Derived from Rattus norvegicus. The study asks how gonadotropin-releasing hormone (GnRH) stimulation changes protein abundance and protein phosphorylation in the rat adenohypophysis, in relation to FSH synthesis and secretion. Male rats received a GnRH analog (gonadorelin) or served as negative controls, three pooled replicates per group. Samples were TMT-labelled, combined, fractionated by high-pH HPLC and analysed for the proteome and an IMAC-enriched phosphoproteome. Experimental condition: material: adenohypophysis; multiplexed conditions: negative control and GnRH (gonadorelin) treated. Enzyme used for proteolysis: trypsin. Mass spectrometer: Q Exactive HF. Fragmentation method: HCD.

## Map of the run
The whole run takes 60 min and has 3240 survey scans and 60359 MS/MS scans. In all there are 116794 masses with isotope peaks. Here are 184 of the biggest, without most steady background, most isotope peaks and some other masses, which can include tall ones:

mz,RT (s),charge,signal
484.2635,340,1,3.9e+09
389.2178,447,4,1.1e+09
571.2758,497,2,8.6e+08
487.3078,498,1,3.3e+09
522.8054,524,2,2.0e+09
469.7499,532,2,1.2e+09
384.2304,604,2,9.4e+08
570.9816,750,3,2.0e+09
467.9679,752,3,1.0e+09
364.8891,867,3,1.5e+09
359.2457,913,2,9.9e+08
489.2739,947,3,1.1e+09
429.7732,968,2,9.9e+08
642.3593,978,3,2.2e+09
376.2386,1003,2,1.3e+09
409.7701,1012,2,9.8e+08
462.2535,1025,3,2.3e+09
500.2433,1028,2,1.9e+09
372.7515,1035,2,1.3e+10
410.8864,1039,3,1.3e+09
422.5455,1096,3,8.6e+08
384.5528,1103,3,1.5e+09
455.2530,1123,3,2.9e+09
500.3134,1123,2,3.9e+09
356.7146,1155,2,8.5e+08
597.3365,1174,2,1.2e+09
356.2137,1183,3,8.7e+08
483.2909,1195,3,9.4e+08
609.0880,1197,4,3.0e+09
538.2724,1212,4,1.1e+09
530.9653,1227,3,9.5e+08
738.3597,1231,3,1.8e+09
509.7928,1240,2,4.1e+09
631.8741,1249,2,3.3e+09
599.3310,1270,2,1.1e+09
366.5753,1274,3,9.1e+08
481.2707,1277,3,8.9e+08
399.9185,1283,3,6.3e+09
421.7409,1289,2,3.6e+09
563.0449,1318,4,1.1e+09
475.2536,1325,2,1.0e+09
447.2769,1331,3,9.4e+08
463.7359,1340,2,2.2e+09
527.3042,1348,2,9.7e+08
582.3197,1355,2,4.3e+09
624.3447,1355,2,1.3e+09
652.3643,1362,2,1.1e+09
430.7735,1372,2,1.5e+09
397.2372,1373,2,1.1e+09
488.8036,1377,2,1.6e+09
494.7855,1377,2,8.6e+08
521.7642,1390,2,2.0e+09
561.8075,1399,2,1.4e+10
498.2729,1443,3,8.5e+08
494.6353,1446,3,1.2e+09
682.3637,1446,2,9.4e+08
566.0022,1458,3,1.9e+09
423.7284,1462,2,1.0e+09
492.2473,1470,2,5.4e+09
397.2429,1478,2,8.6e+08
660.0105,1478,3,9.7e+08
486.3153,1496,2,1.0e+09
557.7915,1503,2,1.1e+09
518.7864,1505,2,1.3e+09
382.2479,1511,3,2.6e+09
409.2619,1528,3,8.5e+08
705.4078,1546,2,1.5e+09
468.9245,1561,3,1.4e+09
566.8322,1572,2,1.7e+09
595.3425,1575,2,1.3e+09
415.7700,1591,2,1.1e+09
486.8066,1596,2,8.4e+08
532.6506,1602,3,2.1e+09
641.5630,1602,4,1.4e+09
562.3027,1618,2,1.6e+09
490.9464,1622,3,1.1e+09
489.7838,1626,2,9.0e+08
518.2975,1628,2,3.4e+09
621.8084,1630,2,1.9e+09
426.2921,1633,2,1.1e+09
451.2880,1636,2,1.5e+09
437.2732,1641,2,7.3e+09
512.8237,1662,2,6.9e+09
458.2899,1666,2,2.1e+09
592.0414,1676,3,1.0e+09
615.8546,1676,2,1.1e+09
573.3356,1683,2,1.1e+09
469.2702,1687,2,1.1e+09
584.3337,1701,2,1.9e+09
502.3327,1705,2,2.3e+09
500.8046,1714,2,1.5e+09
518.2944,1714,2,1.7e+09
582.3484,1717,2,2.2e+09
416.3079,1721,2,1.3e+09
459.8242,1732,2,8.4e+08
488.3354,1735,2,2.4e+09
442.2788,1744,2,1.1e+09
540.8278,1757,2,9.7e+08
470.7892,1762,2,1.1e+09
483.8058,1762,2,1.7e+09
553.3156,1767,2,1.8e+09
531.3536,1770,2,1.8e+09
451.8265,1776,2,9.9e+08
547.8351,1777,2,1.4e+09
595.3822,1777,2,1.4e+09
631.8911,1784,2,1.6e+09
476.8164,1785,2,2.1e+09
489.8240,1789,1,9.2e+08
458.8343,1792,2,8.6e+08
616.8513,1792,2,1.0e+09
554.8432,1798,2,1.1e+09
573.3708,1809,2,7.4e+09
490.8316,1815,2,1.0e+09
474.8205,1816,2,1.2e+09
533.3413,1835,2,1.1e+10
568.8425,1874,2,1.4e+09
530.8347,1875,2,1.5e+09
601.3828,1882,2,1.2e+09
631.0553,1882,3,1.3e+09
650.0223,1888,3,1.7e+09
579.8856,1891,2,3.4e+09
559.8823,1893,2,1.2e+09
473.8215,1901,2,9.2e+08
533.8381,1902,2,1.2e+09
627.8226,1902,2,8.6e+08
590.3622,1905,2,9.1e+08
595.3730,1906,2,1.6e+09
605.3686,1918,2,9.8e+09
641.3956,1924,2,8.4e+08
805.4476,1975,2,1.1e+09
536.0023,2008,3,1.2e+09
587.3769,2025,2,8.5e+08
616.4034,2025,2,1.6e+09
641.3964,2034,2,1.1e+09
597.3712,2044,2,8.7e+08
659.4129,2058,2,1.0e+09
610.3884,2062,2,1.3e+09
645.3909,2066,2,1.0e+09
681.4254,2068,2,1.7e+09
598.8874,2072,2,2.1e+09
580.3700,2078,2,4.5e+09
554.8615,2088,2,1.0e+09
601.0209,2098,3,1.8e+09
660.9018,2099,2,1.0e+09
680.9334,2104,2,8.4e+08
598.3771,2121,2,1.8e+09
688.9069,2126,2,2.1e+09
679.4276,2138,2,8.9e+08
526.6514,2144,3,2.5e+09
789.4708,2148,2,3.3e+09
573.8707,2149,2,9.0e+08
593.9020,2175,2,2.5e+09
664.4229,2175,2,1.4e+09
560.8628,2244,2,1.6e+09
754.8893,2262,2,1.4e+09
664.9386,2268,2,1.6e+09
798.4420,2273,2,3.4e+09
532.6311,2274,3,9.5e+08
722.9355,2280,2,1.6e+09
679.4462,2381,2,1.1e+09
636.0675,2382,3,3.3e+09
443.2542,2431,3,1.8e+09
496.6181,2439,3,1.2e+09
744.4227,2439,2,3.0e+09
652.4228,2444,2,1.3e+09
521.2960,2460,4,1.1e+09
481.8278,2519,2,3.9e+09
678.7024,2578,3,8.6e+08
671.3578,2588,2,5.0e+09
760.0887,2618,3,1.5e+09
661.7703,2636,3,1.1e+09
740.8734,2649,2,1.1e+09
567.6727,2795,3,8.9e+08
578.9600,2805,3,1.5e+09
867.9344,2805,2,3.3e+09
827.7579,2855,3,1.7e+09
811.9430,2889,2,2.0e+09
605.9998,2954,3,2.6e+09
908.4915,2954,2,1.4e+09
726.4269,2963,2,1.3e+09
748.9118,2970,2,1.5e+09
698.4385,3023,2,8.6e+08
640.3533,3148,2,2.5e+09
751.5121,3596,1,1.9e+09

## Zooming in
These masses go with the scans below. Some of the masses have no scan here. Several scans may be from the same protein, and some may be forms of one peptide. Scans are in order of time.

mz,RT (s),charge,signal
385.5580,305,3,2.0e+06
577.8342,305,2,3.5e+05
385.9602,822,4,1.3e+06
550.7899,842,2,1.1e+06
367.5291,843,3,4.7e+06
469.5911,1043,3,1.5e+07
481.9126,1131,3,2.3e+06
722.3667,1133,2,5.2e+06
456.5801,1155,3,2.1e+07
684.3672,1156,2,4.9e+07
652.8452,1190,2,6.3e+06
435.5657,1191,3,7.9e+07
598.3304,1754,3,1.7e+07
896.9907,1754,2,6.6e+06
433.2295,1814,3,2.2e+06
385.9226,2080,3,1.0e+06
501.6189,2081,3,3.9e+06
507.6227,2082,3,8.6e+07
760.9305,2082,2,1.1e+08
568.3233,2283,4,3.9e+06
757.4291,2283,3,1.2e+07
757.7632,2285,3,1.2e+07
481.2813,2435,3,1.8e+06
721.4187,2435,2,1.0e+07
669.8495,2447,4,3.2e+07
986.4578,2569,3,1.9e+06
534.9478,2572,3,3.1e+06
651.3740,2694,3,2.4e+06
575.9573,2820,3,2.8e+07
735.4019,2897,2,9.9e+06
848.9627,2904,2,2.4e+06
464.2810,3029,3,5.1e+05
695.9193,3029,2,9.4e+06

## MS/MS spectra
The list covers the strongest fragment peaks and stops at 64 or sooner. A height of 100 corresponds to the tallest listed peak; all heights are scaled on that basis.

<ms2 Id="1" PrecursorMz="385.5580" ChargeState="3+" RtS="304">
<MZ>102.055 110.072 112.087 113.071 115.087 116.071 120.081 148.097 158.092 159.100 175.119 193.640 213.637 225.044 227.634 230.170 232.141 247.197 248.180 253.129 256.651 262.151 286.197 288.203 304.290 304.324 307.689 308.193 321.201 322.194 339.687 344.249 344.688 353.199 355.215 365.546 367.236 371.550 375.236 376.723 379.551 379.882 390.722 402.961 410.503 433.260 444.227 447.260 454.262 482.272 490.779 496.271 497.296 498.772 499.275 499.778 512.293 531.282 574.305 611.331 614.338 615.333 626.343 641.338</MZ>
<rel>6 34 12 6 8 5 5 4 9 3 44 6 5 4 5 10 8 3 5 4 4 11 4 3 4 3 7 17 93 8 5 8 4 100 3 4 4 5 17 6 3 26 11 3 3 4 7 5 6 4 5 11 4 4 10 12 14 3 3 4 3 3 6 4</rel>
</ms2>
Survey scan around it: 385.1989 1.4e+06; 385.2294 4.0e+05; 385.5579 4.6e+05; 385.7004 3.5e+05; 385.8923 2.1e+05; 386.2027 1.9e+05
Fragment annotation:
- 102.055: imm. E
- 110.072: imm. H
- 112.087: imm. R-NH3
- 158.092: y1-NH3
- 175.119: y1
- 193.640: b1++
- 230.170: intact tag
- 256.651: y4++
- 262.151: y2
- 322.194: b3++
- 375.236: y3
- 379.551: precursor-H2O+++
- 379.882: precursor-NH3+++
- 390.722: b4++
- 447.260: b5++
- 490.779: b6++
- 512.293: y4
- 626.343: b3-NH3
- 641.338: y5
Sequences that fit:
* [TMT6plex]-RQEHLSR (99%)
Protein: Prickle planar cell polarity protein 2 (Prickle2, A0ABK0LLG8)

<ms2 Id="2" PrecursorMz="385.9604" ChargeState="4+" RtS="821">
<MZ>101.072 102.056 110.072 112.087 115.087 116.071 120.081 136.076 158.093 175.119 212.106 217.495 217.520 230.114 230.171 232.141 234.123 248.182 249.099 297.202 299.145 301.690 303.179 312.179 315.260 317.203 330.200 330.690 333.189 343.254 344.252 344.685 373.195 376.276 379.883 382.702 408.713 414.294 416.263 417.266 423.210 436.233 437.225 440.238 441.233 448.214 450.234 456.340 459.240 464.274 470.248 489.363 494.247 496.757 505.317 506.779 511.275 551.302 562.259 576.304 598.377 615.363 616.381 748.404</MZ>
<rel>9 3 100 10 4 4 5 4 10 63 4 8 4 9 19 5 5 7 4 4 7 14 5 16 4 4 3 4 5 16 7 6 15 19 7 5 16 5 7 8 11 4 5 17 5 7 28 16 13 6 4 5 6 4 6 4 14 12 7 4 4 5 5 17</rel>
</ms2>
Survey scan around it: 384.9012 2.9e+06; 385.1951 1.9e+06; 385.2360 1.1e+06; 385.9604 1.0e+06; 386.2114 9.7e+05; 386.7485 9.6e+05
Fragment annotation:
- 101.072: imm. Q
- 110.072: imm. H
- 112.087: imm. R-NH3
- 120.081: imm. F
- 158.093: y1-NH3
- 175.119: y1
- 212.106: y3-NH3++
- 230.114: internal-GAT
- 230.171: intact tag
- 312.179: y2
- 317.203: b1
- 344.685: b4++
- 373.195: b5++
- 408.713: b6++
- 423.210: y3-NH3
- 440.238: y3
- 450.234: b7-H2O++
- 459.240: b7++
- 464.274: b2
- 494.247: y4-NH3
- 506.779: b8-H2O++
- 511.275: y4
- 551.302: b3
Sequences that fit:
* [TMT6plex]-SFSHGATLAQHR (99%)
Protein: RCG58974 (Zfp358, A6KQ05)

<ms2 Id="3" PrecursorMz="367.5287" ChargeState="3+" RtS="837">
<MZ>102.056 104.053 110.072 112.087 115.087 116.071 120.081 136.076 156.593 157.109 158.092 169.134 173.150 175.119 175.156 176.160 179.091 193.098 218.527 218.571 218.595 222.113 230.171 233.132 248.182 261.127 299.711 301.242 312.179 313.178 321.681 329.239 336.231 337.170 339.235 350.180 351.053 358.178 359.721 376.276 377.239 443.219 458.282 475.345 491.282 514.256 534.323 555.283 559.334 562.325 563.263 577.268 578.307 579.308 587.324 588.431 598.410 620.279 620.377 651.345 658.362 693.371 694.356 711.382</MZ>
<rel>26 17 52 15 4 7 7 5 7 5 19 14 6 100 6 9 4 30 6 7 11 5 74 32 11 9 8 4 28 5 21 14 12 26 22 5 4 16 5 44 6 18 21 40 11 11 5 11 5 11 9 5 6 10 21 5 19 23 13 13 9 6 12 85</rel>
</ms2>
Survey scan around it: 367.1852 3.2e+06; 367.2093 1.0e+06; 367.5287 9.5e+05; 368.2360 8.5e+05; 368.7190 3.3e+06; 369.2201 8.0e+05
Fragment annotation:
- 102.056: imm. E
- 104.053: imm. M
- 110.072: imm. H
- 112.087: imm. R-NH3
- 156.593: y2++
- 157.109: y1-H2O
- 158.092: y1-NH3
- 175.119: y1
- 222.113: y3++
- 230.171: intact tag
- 301.242: a1
- 312.179: y2
- 329.239: b1
- 443.219: y3
- 458.282: b2
- 514.256: y4
- 559.334: a3
- 587.324: b3
- 658.362: b4
Sequences that fit:
* [TMT6plex]-VEEAMHR (99%)
Protein: Queuine tRNA-ribosyltransferase catalytic subunit 1 (Qtrt1, Q4QR99)

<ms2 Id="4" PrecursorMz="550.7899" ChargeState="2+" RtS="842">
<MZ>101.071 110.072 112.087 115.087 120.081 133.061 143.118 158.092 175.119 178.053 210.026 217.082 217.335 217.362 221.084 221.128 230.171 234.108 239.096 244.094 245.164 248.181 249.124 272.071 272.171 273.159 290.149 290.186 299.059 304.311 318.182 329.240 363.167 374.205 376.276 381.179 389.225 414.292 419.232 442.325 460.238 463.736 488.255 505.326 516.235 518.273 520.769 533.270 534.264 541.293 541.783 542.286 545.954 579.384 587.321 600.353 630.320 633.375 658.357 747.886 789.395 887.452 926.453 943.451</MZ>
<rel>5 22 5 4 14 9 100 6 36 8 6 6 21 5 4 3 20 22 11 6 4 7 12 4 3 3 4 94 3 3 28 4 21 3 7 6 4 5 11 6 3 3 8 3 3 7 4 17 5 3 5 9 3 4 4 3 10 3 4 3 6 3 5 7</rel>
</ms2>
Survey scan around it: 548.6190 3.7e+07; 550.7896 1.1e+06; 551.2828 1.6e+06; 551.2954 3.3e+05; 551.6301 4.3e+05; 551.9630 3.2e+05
The same neutral mass as scan 3, in a different charge state and at about the same time. The peaks in common include that scan's b1, b3, b4 and y1.
Fragment annotation:
- 110.072: imm. H
- 112.087: imm. R-NH3
- 158.092: y1-NH3
- 175.119: y1
- 230.171: intact tag
- 329.240: b1
- 463.736: b6++
- 541.783: precursor-H2O++
- 542.286: precursor-NH3++
- 587.321: b3
- 658.357: b4
- 789.395: b5
- 926.453: b6
Sequences that fit:
* [TMT6plex]-VEEAMHR (95%)
Protein: Queuine tRNA-ribosyltransferase catalytic subunit 1 (Qtrt1, Q4QR99)

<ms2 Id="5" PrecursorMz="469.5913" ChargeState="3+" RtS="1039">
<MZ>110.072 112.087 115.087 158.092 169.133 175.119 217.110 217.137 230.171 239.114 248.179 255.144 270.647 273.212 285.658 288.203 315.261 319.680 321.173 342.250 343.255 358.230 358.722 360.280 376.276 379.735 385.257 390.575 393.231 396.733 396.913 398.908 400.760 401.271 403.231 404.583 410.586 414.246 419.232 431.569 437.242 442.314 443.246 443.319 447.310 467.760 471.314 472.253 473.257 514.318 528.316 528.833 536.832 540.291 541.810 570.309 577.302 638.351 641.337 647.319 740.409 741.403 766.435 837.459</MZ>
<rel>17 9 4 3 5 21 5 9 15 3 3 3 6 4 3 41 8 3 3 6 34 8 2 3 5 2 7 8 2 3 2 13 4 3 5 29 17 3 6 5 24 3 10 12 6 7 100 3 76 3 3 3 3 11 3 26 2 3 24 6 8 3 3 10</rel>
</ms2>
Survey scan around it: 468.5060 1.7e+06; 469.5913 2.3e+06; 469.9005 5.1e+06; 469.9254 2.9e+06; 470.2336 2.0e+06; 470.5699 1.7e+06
Fragment annotation:
- 110.072: imm. H
- 112.087: imm. R-NH3
- 158.092: y1-NH3
- 175.119: y1
- 230.171: intact tag
- 239.114: internal-TH
- 270.647: y4++
- 288.203: y2
- 321.173: y5++
- 358.230: b1
- 403.231: y3
- 419.232: y7++
- 467.760: y8++
- 473.257: b2
- 540.291: y4
- 570.309: b3
- 641.337: y5
- 647.319: internal-PPVTHD
- 740.409: y6
- 766.435: b5
- 837.459: y7
Sequences that fit:
* [TMT6plex]-QDPPVTHDLR (99%)
Protein: DnaJ heat shock protein family (Hsp40) member B1 (Dnajb1, D3ZUU5)

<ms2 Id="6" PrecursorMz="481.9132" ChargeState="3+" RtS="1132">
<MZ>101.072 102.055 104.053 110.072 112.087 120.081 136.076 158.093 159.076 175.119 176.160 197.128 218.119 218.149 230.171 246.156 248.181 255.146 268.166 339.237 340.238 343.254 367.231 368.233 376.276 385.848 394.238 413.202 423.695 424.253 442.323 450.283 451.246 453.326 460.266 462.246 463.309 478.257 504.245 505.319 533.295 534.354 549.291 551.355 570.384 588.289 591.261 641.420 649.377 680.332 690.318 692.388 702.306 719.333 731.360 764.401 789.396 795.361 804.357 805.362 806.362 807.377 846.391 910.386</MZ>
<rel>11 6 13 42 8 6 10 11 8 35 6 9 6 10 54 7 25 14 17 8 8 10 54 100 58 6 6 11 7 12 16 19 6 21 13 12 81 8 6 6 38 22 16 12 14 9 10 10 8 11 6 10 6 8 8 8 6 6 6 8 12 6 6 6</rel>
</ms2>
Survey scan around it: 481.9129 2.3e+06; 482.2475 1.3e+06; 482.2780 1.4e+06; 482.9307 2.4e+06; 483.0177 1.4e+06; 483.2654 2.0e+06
Fragment annotation:
- 104.053: imm. M
- 230.171: intact tag
- 376.276: y1
- 463.309: y2
- 478.257: b2
- 549.291: b3
- 649.377: y4
- 680.332: b4
- 731.360: b5-CH4SO
- 764.401: y5
- 795.361: b5
- 846.391: b6-CH4SO
- 910.386: b6
Sequences that fit:
* [TMT6plex]-M[Oxidation]TAMDN[Deamidated]ASK[TMT6plex] (95%)
Protein: ATP synthase F(1) complex subunit gamma, mitochondrial (Atp5f1c, P35435)

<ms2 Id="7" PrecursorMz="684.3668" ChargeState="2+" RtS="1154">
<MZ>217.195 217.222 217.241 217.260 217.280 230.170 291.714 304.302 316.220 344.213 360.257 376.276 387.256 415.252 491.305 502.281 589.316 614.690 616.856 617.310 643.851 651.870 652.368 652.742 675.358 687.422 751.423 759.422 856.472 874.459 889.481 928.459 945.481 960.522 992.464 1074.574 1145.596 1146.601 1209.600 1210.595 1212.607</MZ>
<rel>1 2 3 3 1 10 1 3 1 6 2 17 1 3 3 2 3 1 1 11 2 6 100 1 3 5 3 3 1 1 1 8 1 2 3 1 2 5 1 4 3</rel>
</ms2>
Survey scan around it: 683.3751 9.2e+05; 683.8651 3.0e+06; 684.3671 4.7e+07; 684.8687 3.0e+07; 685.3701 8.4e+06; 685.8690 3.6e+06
Fragment annotation:
- 230.170: intact tag
- 316.220: a1
- 344.213: b1
- 376.276: y1
- 387.256: a2
- 415.252: b2
- 491.305: y2
- 502.281: b3
- 589.316: a4
- 617.310: b4
- 652.368: precursor-CH4SO++
- 675.358: precursor-H2O++
- 687.422: y4-CH4SO
- 751.423: y4
- 889.481: y6-CH4SO
- 928.459: b7-CH4SO
- 960.522: y7-CH4SO
- 992.464: b7
Sequences that fit:
* [TMT6plex]-NASDM[Oxidation]IDK[TMT6plex] (99%)
Protein: ATP synthase F(1) complex subunit gamma, mitochondrial (Atp5f1c, P35435)

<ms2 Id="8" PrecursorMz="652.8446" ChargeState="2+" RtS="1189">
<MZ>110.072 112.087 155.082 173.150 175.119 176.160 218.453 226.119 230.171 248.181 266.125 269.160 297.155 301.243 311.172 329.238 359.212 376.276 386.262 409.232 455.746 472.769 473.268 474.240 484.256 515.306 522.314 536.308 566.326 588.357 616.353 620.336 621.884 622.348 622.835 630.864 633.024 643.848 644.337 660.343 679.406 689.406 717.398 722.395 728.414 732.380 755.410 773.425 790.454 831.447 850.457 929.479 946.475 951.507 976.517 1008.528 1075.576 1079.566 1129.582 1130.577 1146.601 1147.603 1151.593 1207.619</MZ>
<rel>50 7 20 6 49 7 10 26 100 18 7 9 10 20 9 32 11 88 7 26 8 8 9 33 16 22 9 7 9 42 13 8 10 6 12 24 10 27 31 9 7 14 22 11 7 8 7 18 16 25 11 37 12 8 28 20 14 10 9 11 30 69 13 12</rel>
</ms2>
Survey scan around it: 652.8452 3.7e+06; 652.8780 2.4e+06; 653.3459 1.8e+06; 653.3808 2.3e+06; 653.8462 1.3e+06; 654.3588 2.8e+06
Fragment annotation:
- 110.072: imm. H
- 112.087: imm. R-NH3
- 175.119: y1
- 230.171: intact tag
- 359.212: b1
- 455.746: b6++
- 474.240: b2
- 484.256: b7++
- 644.337: precursor-NH3++
- 660.343: b4
- 732.380: y6
- 755.410: b5-H2O
- 773.425: b5
- 831.447: y7
- 946.475: y8
- 1130.577: b8
Sequences that fit:
* [TMT6plex]-EDVSLHGYR (99%)
Protein: Twinfilin-1 (Twf1, Q5RJR2)
Likely co-fragmented peptide: [TMT6plex]-VGETTPDK[TMT6plex] (2+, m/z 652.88): y1 376.276, b2 386.262, b3 515.306, y3 588.357, b4 616.353, y4 689.406, b5 717.398, y5 790.454, b7 929.479, y7 976.517

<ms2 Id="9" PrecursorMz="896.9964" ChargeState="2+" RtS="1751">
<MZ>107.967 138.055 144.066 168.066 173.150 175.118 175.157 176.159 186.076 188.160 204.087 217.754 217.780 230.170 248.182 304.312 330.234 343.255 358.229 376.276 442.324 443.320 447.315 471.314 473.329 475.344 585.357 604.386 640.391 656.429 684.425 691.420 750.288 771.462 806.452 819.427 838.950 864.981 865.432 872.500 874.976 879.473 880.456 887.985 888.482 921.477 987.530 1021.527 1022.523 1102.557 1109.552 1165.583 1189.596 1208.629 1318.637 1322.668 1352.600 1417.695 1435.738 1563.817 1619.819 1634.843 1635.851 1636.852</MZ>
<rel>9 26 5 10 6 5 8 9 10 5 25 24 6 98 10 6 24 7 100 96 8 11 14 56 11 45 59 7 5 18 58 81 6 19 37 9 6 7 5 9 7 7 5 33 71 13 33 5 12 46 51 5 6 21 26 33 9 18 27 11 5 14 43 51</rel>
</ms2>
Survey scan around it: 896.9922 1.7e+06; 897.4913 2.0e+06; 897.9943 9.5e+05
Fragment annotation:
- 230.170: intact tag
- 330.234: a1
- 358.229: b1
- 376.276: y1
- 443.320: a2
- 471.314: b2
- 475.344: y2
- 585.357: b3
- 604.386: y3
- 656.429: a4
- 684.425: b4
- 691.420: y4
- 771.462: b5
- 806.452: y5
- 872.500: b6
- 887.985: precursor-H2O++
- 888.482: precursor-NH3++
- 921.477: y6
- 987.530: b7
- 1022.523: y7
- 1102.557: b8
- 1109.552: y8
- 1189.596: b9
- 1208.629: y9
- 1318.637: b10
- 1322.668: y10
- 1417.695: b11
- 1435.738: y11
Sequences that fit:
* [TMT6plex]-QINVSTDDSEVK[TMT6plex] (90%)
Protein: U4/U6 small nuclear ribonucleoprotein Prp4 (Prpf4, D4A7J8)

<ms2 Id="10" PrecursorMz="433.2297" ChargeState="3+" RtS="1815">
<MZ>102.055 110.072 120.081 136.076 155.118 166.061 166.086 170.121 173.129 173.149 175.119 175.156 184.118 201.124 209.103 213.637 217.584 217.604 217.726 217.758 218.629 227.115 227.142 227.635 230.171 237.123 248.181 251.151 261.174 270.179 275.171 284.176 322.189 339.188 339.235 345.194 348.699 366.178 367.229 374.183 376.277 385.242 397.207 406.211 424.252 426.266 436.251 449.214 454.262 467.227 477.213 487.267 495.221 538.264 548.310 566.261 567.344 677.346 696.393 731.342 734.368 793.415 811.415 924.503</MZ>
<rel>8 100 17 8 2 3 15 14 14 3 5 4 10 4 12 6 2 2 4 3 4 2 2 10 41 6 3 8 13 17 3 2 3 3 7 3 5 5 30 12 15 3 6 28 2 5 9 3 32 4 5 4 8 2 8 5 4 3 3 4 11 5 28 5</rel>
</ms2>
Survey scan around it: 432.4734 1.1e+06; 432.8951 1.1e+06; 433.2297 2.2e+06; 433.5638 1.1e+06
Fragment annotation:
- 102.055: imm. E
- 110.072: imm. H
- 120.081: imm. F
- 166.086: y1
- 173.129: internal-SI-CO
- 184.118: b1++
- 201.124: internal-SI
- 209.103: internal-HA
- 218.629: b2-H2O++
- 227.635: b2++
- 230.171: intact tag
- 237.123: y2
- 251.151: internal-IH
- 275.171: b3-H2O++
- 284.176: b3++
- 322.189: internal-IHA
- 339.235: a1
- 348.699: b4++
- 366.178: internal-DIH
- 367.229: b1
- 374.183: y3
- 397.207: b5-H2O++
- 406.211: b5++
- 426.266: a2
- 436.251: b2-H2O
- 454.262: b2
- 487.267: y4
- 495.221: internal-EDIH
- 567.344: b3
- 696.393: b4
- 731.342: y6
- 811.415: b5
- 924.503: b6
Sequences that fit:
* [TMT6plex]-HSIEDIHAF (99%)
Protein: Family with sequence similarity 114, member A2 (Fam114a2, A0ABK0LAK6)

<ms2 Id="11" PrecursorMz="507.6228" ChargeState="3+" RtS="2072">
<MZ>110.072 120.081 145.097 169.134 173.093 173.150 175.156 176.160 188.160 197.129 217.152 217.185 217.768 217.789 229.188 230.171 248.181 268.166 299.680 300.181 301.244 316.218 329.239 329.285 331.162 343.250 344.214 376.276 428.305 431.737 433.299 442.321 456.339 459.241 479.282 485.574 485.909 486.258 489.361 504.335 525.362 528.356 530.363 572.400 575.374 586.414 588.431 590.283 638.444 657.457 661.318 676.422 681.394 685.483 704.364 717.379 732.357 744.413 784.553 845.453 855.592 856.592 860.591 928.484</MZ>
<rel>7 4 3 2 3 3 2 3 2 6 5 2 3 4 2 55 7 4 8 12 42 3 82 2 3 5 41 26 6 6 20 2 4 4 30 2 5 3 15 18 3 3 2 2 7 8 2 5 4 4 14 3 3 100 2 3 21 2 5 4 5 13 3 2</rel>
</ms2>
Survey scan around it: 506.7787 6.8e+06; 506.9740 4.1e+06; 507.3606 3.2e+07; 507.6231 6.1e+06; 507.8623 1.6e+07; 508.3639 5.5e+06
Fragment annotation:
- 217.152: y2++
- 230.171: intact tag
- 316.218: a1
- 344.214: b1
- 376.276: y1
- 433.299: y2
- 459.241: b2
- 504.335: y3
- 575.374: y4
- 590.283: b3
- 661.318: b4
- 676.422: y5
- 704.364: a5
- 732.357: b5
- 928.484: b7-H2O
Sequences that fit:
* [TMT6plex]-NDMAALTAAGK[TMT6plex] (99%)
Protein: ATP synthase F(1) complex subunit gamma, mitochondrial (Atp5f1c, P35435)

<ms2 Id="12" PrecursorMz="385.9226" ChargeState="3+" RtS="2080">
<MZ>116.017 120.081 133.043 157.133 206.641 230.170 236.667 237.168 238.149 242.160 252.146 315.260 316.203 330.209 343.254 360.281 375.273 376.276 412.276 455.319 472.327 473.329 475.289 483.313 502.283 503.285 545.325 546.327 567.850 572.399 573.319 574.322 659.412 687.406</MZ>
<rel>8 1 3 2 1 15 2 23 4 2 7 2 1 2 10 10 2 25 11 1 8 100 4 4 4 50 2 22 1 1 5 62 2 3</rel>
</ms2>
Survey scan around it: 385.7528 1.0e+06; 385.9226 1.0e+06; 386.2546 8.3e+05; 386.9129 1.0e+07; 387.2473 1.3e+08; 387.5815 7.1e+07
Fragment annotation:
- 230.170: intact tag
- 237.168: y2++
- 376.276: y1
- 455.319: y2-H2O
- 473.329: y2
- 572.399: y3
Sequences that fit:
* [TMT6plex]-GSIPVPK[TMT6plex] (85%)
* none of these (15%)
Protein: Prickle planar cell polarity protein 2 (Prickle2, A0ABK0LLG8)

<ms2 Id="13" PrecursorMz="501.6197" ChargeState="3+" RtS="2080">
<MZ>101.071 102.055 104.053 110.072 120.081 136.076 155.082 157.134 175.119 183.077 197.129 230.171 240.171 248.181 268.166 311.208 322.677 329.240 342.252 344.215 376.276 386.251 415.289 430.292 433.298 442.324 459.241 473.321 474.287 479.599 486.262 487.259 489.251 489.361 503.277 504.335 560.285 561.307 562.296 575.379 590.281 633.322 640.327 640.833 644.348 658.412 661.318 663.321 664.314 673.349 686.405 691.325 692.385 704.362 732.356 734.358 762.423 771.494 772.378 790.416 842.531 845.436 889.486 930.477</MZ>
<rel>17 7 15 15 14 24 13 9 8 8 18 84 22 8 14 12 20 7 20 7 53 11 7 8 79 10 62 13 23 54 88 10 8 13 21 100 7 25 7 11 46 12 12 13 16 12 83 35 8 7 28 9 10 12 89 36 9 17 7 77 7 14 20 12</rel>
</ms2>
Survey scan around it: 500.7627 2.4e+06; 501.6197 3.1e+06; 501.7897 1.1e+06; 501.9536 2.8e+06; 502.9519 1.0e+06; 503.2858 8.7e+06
Against scan 11, the neutral mass is about 18.01 Da lighter. The peaks in common include scan 11's b1, b2, b3, b4, b5, y1, y2 and y3. Moved by the same mass: scan 11's y5 to 658.412.
Fragment annotation:
- 104.053: imm. M
- 230.171: intact tag
- 268.166: internal-ALT[Dehydrated]
- 344.215: b1
- 376.276: y1
- 386.251: y6++
- 415.289: y2-H2O
- 433.298: y2
- 459.241: b2
- 504.335: y3
- 590.281: b3
- 633.322: a4
- 658.412: y5
- 661.318: b4
- 704.362: a5
- 732.356: b5
- 771.494: y6
- 842.531: y7
- 845.436: b6
Sequences that fit:
* [TMT6plex]-NDMAALT[Dehydrated]AAGK[TMT6plex] (90%)
Protein: ATP synthase F(1) complex subunit gamma, mitochondrial (Atp5f1c, P35435)

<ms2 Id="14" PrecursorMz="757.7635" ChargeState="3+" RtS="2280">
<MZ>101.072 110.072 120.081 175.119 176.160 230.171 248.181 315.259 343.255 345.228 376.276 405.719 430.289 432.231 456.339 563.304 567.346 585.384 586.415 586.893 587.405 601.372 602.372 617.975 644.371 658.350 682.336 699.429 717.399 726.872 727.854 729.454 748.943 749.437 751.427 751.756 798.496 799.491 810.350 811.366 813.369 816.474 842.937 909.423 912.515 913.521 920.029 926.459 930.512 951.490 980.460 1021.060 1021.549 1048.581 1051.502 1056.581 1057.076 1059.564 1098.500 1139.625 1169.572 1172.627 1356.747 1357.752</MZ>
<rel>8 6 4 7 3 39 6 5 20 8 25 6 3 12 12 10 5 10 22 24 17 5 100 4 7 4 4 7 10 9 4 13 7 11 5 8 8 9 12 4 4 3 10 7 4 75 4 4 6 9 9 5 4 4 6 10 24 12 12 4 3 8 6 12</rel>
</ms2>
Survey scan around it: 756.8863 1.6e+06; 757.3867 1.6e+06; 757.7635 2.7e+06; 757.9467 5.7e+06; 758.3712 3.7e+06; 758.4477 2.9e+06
Fragment annotation:
- 101.072: imm. Q
- 230.171: intact tag
- 376.276: y1
- 432.231: b2
- 586.415: y3
- 586.893: y6++
- 729.454: y9++
- 751.427: precursor-H2O+++
- 751.756: precursor-NH3+++
- 813.369: b5
- 842.937: b11++
- 920.029: y12++
- 1098.500: b8
Sequences that fit:
* [TMT6plex]-SDSYMGLDQTK[TMT6plex]PLK[TMT6plex] isolated at M+1 (70%)
* none of these (30%)
Protein: SEC63 homolog, protein translocation regulator (Sec63, A0A8I5ZYJ9), if the peptide is right

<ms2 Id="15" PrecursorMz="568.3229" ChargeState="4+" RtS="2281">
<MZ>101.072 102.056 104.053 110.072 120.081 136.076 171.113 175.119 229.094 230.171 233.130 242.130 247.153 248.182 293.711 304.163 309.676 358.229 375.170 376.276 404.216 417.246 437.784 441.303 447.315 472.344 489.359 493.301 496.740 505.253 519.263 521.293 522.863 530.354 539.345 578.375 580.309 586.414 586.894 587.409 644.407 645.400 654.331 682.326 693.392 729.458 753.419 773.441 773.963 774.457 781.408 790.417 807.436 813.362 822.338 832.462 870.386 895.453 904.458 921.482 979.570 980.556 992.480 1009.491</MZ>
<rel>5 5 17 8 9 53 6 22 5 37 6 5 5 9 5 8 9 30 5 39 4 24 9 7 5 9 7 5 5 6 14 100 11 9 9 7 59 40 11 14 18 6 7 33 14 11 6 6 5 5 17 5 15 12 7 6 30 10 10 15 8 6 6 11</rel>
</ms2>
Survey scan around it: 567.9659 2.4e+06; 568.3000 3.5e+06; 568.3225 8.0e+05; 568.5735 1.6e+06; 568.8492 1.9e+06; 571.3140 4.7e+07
Fragment annotation:
- 101.072: imm. Q
- 104.053: imm. M
- 136.076: imm. Y
- 230.171: intact tag
- 293.711: y3++
- 376.276: y1
- 472.344: y4++
- 489.359: y2
- 519.263: b3
- 522.863: y5++
- 578.375: y6-NH3++
- 586.414: y3
- 586.894: y6++
- 644.407: y7++
- 654.331: a4
- 682.326: b4
- 729.458: y9++
- 813.362: b5
- 870.386: b6
Sequences that fit:
* [TMT6plex]-SDSYMGLDQTK[TMT6plex]PLK[TMT6plex] (99%)
Protein: SEC63 homolog, protein translocation regulator (Sec63, A0A8I5ZYJ9)

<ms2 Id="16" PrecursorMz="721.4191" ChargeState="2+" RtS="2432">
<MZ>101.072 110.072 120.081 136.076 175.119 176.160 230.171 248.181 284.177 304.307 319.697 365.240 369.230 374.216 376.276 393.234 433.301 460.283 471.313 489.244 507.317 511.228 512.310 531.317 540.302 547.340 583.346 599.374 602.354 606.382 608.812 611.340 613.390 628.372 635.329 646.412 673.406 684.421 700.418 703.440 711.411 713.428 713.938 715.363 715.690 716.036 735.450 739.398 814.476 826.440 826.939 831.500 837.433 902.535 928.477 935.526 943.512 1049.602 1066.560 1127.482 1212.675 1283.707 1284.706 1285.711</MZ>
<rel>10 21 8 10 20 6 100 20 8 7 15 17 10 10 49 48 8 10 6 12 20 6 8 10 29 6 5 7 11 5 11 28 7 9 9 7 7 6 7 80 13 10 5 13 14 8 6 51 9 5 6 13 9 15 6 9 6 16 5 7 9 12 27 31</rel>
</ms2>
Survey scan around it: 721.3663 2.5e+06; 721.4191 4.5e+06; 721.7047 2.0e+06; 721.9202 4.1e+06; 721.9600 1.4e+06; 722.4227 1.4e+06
Fragment annotation:
- 101.072: imm. Q
- 120.081: imm. F
- 136.076: imm. Y
- 230.171: intact tag
- 365.240: a1
- 376.276: y1
- 393.234: b1
- 507.317: y2
- 512.310: a2
- 540.302: b2
- 583.346: a3
- 606.382: y3
- 611.340: b3
- 703.440: y4
- 739.398: b4
- 814.476: y5-NH3
- 831.500: y5
- 902.535: y6
- 935.526: b6
- 1049.602: y7
- 1066.560: b7
Sequences that fit:
* [TMT6plex]-YFAQPVMK[TMT6plex] (99%)
Protein: Regulatory associated protein of MTOR, complex 1 (Rptor, D3ZDU2)

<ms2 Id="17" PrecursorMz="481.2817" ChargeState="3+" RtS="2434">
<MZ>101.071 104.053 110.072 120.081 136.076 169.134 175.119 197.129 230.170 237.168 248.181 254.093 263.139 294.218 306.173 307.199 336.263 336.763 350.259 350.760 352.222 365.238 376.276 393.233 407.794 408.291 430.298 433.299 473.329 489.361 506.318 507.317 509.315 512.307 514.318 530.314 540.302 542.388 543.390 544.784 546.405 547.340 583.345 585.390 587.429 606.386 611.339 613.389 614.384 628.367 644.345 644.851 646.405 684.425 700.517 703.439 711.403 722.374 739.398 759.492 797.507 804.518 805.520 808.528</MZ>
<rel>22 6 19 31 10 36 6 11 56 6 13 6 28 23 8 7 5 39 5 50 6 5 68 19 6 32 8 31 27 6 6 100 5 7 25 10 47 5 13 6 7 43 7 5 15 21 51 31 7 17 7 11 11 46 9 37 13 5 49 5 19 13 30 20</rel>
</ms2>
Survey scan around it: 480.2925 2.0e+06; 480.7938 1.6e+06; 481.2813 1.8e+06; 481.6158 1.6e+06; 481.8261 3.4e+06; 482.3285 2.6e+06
The same neutral mass as scan 16, at another charge and at about the same time. Shared peaks include that scan's b1, b2, b3, b4, y1, y2, y3 and y4.
Fragment annotation:
- 101.071: imm. Q
- 104.053: imm. M
- 120.081: imm. F
- 136.076: imm. Y
- 230.170: intact tag
- 352.222: y4++
- 365.238: a1
- 376.276: y1
- 393.233: b1
- 507.317: y2
- 512.307: a2
- 540.302: b2
- 583.345: a3
- 606.386: y3
- 611.339: b3
- 703.439: y4
- 711.403: a4
- 722.374: b4-NH3
- 739.398: b4
Sequences that fit:
* [TMT6plex]-YFAQPVMK[TMT6plex] (99%)
Protein: Regulatory associated protein of MTOR, complex 1 (Rptor, D3ZDU2)

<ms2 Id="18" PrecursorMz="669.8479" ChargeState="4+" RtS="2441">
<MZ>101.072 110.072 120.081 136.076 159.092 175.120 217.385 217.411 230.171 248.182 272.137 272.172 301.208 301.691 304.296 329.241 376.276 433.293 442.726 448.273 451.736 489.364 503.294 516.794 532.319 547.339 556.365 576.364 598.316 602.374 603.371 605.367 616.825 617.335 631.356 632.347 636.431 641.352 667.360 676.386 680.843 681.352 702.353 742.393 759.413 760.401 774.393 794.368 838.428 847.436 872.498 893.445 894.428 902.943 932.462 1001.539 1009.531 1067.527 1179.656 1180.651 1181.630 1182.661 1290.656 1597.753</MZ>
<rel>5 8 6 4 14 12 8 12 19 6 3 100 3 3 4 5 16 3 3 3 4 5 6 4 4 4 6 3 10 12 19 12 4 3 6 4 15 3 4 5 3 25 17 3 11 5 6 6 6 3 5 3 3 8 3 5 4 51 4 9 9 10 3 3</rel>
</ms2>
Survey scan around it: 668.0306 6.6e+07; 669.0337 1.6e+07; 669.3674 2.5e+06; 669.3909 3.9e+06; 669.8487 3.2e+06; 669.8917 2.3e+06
Fragment annotation:
- 101.072: imm. Q
- 159.092: imm. W
- 175.120: y1
- 230.171: intact tag
- 503.294: y4
- 516.794: b5++
- 616.825: b7++
- 631.356: y5
- 681.352: b8++
- 742.393: y6-NH3
- 759.413: y6
- 774.393: b9++
- 838.428: b10++
- 872.498: y7
- 894.428: b11-NH3++
- 902.943: b11++
- 1001.539: y8
Sequences that fit:
* [TMT6plex]-QSK[TMT6plex]DDEAEWQELQQSIQR (99%)
Protein: SEC63 homolog, protein translocation regulator (Sec63, A0A8I5ZYJ9)

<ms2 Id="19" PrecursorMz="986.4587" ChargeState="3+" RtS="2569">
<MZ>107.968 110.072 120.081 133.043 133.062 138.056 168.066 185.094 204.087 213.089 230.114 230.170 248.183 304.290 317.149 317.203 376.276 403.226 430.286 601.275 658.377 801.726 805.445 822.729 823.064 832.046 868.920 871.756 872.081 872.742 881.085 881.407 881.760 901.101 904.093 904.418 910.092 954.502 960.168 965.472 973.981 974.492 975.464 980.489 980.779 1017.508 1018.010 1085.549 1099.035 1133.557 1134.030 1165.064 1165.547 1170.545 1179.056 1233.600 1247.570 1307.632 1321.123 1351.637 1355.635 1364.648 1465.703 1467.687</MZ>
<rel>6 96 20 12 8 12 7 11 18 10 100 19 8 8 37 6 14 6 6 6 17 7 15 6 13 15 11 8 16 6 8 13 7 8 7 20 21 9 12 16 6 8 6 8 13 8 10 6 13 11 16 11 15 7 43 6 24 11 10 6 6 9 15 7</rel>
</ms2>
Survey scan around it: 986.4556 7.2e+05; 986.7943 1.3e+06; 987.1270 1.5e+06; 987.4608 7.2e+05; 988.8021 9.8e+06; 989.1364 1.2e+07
Fragment annotation:
- 110.072: imm. H
- 120.081: imm. F
- 133.043: imm. C(cam)
- 133.062: y1
- 185.094: internal-SP
- 213.089: y2-NH3
- 230.114: y2
- 230.170: intact tag
- 317.149: y3
- 317.203: b1
- 430.286: b2
- 601.275: y5
- 658.377: b4
- 805.445: b5
- 868.920: b13++
- 965.472: b6
- 973.981: b15++
- 980.779: precursor-NH3+++
- 1017.508: b16++
- 1018.010: b16++ isotope
- 1099.035: b17++
- 1170.545: b18-NH3++
- 1179.056: b18++
- 1247.570: b19++
- 1321.123: b20++
- 1355.635: b21-H2O++
- 1364.648: b21++
- 1465.703: b11
Sequences that fit:
* [TMT6plex]-SLNNFC[Carbamidomethyl]SQIGDDRPISYC[Carbamidomethyl]HFSPN (99%)
Protein: U4/U6 small nuclear ribonucleoprotein Prp4 (Prpf4, D4A7J8)

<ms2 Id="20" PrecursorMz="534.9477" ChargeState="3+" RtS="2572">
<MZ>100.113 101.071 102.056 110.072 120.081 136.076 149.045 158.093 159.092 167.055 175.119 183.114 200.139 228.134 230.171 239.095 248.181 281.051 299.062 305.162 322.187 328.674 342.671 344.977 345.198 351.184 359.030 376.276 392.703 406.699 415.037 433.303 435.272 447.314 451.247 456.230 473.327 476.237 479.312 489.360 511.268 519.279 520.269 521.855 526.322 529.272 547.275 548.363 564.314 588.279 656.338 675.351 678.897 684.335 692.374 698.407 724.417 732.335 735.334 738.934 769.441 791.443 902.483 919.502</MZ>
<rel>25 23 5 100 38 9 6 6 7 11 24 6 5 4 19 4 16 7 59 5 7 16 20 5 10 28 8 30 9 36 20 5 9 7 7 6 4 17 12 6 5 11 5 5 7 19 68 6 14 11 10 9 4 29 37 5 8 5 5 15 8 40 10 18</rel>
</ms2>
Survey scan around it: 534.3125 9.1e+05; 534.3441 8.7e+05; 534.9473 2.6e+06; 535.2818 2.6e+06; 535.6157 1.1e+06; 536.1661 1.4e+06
Fragment annotation:
- 101.071: imm. Q
- 102.056: imm. E
- 110.072: imm. H
- 120.081: imm. F
- 158.093: y1-NH3
- 175.119: y1
- 200.139: internal-QV-CO
- 228.134: internal-QV
- 230.171: intact tag
- 305.162: y2-NH3
- 322.187: y2
- 342.671: b4++
- 345.198: b1
- 406.699: b5++
- 435.272: y3
- 451.247: y7-H2O++
- 456.230: b6++
- 476.237: b2
- 519.279: a3
- 520.269: b7++
- 529.272: precursor-NH3+++
- 547.275: b3
- 564.314: y4
- 656.338: a4
- 675.351: y5-NH3
- 684.335: b4
- 692.374: y5
- 791.443: y6
- 919.502: y7
Sequences that fit:
* [TMT6plex]-DMAHQVQELFR (99%)
Protein: Pseudouridylate synthase RPUSD4, mitochondrial (Rpusd4, Q4QQT0)

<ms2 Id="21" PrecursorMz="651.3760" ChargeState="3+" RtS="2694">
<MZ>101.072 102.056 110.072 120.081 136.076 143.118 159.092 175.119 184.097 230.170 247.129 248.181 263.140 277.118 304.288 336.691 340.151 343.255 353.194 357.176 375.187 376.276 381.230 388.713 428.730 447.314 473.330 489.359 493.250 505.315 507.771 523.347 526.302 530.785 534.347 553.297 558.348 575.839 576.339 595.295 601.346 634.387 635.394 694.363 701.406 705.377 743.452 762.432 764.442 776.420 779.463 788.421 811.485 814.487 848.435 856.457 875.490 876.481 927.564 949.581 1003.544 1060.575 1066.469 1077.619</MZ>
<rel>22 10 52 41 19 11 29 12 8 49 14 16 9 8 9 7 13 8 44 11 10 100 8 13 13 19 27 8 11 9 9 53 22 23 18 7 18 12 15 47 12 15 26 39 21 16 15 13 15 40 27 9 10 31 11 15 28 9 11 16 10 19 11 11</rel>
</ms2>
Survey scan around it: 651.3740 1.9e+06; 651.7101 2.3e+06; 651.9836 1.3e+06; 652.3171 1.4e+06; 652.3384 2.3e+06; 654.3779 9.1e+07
Fragment annotation:
- 101.072: imm. Q
- 120.081: imm. F
- 230.170: intact tag
- 343.255: b1
- 376.276: y1
- 523.347: y2
- 558.348: b3
- 634.387: y3-NH3
- 705.377: b4
- 762.432: y4-NH3
- 776.420: b5
- 779.463: y4
- 811.485: b6-CH4SO
- 875.490: b6
- 949.581: y6
- 1003.544: b7
- 1060.575: b8
- 1077.619: y7
Sequences that fit:
* [TMT6plex]-LSQM[Oxidation]AVQGLQQFK[TMT6plex] (99%)
Protein: SEC63 homolog, protein translocation regulator (Sec63, A0A8I5ZYJ9)

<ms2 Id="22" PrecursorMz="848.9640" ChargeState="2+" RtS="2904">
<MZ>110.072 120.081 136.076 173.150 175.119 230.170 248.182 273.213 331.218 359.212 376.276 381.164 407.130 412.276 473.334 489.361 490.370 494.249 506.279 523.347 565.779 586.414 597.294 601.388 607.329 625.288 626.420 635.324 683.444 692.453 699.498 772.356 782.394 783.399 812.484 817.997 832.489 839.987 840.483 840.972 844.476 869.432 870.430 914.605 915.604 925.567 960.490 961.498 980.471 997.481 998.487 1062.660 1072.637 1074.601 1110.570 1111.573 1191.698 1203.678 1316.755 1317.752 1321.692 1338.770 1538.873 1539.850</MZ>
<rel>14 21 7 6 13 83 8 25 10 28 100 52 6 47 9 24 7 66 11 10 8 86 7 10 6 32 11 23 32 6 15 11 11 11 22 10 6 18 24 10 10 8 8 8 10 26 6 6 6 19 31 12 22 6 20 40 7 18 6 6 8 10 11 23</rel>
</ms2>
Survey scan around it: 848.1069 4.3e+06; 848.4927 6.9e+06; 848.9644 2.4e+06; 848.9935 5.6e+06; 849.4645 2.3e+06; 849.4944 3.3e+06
Fragment annotation:
- 110.072: imm. H
- 120.081: imm. F
- 230.170: intact tag
- 376.276: y1
- 381.164: b1
- 489.361: y2
- 494.249: b2
- 597.294: a3
- 625.288: b3
- 626.420: y3
- 683.444: y4
- 772.356: b4
- 812.484: y5
- 925.567: y6
- 1072.637: y7
- 1203.678: y8
- 1316.755: y9
- 1317.752: y9 isotope
Sequences that fit:
* [TMT6plex]-C[Trioxidation]IMFLEGHLK[TMT6plex] (90%)
Protein: U4/U6 small nuclear ribonucleoprotein Prp4 (Prpf4, D4A7J8)

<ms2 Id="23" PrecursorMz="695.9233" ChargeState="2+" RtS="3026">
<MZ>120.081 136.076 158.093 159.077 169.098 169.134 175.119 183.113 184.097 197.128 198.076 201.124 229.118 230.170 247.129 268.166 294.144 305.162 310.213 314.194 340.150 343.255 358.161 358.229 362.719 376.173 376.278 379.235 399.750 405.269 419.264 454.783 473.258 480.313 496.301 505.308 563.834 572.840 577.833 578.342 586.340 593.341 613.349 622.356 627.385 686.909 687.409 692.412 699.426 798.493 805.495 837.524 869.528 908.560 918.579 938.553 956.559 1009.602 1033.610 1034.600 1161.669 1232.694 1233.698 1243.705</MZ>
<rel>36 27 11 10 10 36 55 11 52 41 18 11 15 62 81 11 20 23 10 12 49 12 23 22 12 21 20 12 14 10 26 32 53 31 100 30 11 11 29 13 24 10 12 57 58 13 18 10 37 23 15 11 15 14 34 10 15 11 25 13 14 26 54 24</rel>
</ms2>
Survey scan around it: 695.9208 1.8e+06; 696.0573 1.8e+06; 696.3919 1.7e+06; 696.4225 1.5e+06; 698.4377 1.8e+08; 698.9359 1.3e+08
Fragment annotation:
- 120.081: imm. F
- 158.093: y1-NH3
- 175.119: y1
- 230.170: intact tag
- 305.162: y2-NH3
- 358.229: b1
- 473.258: b2
- 586.340: b3
- 593.341: y5
- 686.909: precursor-H2O++
- 687.409: precursor-NH3++
- 692.412: y6
- 699.426: b4
- 798.493: b5
- 805.495: y7
- 869.528: b6
- 918.579: y8
- 938.553: b7-H2O
- 956.559: b7
- 1033.610: y9
Sequences that fit:
* [TMT6plex]-QDLLVASLFR (90%)
Protein: Regulatory associated protein of MTOR, complex 1 (Rptor, D3ZDU2)

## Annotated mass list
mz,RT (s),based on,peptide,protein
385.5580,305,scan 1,[TMT6plex]-RQEHLSR,Prickle2
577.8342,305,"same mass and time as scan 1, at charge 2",[TMT6plex]-RQEHLSR,Prickle2
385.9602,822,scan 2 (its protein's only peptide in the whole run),[TMT6plex]-SFSHGATLAQHR,Zfp358 (rests on one peptide)
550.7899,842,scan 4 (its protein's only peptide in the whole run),[TMT6plex]-VEEAMHR,Qtrt1 (rests on one peptide)
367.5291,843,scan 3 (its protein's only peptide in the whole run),[TMT6plex]-VEEAMHR,Qtrt1 (rests on one peptide)
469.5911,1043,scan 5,[TMT6plex]-QDPPVTHDLR,Dnajb1
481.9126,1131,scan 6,[TMT6plex]-M[Oxidation]TAMDN[Deamidated]ASK[TMT6plex],Atp5f1c
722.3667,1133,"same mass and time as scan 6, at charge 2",[TMT6plex]-M[Oxidation]TAMDN[Deamidated]ASK[TMT6plex],Atp5f1c
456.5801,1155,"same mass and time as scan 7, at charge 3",[TMT6plex]-NASDM[Oxidation]IDK[TMT6plex],Atp5f1c
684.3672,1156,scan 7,[TMT6plex]-NASDM[Oxidation]IDK[TMT6plex],Atp5f1c
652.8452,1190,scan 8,[TMT6plex]-EDVSLHGYR,Twf1
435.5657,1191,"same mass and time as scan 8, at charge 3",[TMT6plex]-EDVSLHGYR,Twf1
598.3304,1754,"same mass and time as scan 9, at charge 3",[TMT6plex]-QINVSTDDSEVK[TMT6plex],Prpf4
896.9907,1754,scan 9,[TMT6plex]-QINVSTDDSEVK[TMT6plex],Prpf4
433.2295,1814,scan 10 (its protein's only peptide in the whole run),[TMT6plex]-HSIEDIHAF,Fam114a2 (rests on one peptide)
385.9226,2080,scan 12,[TMT6plex]-GSIPVPK[TMT6plex],Prickle2
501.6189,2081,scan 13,[TMT6plex]-NDMAALT[Dehydrated]AAGK[TMT6plex],Atp5f1c
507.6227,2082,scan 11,[TMT6plex]-NDMAALTAAGK[TMT6plex],Atp5f1c
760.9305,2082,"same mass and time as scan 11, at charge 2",[TMT6plex]-NDMAALTAAGK[TMT6plex],Atp5f1c
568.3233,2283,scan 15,[TMT6plex]-SDSYMGLDQTK[TMT6plex]PLK[TMT6plex],Sec63
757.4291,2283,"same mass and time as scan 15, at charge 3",[TMT6plex]-SDSYMGLDQTK[TMT6plex]PLK[TMT6plex],Sec63
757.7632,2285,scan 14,[TMT6plex]-SDSYMGLDQTK[TMT6plex]PLK[TMT6plex] isolated at M+1 (uncertain),"Sec63, if the peptide is right"
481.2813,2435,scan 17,[TMT6plex]-YFAQPVMK[TMT6plex],Rptor
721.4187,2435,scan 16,[TMT6plex]-YFAQPVMK[TMT6plex],Rptor
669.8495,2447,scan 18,[TMT6plex]-QSK[TMT6plex]DDEAEWQELQQSIQR,Sec63
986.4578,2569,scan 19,[TMT6plex]-SLNNFC[Carbamidomethyl]SQIGDDRPISYC[Carbamidomethyl]HFSPN,Prpf4
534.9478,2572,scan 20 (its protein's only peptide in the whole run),[TMT6plex]-DMAHQVQELFR,Rpusd4 (rests on one peptide)
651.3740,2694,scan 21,[TMT6plex]-LSQM[Oxidation]AVQGLQQFK[TMT6plex],Sec63
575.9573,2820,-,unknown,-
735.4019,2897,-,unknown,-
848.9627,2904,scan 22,[TMT6plex]-C[Trioxidation]IMFLEGHLK[TMT6plex],Prpf4
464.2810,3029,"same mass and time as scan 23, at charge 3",[TMT6plex]-QDLLVASLFR,Rptor
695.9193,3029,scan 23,[TMT6plex]-QDLLVASLFR,Rptor

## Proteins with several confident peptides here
- Scans 1 and 12: 2 peptides of Prickle planar cell polarity protein 2 (Prickle2, A0ABK0LLG8). These scans cover residues 496-502 and 566-572 of its 847 residues.
- Scans 6, 7, 11 and 13: 3 peptides of ATP synthase F(1) complex subunit gamma, mitochondrial (Atp5f1c, P35435). These scans cover residues 91-101 and 229-245 of its 273 residues.
- Scans 9, 19 and 22: 3 peptides of U4/U6 small nuclear ribonucleoprotein Prp4 (Prpf4, D4A7J8). These scans cover residues 97-108, 219-241 and 398-407 of its 521 residues.
- Scans 15, 18 and 21: 3 peptides of SEC63 homolog, protein translocation regulator (Sec63, A0A8I5ZYJ9). These scans cover residues 369-381, 605-622 and 700-713 of its 760 residues. Scan 14 may belong here too.
- Scans 16, 17 and 23: 2 peptides of Regulatory associated protein of MTOR, complex 1 (Rptor, D3ZDU2). These scans cover residues 357-366 and 984-991 of its 1353 residues.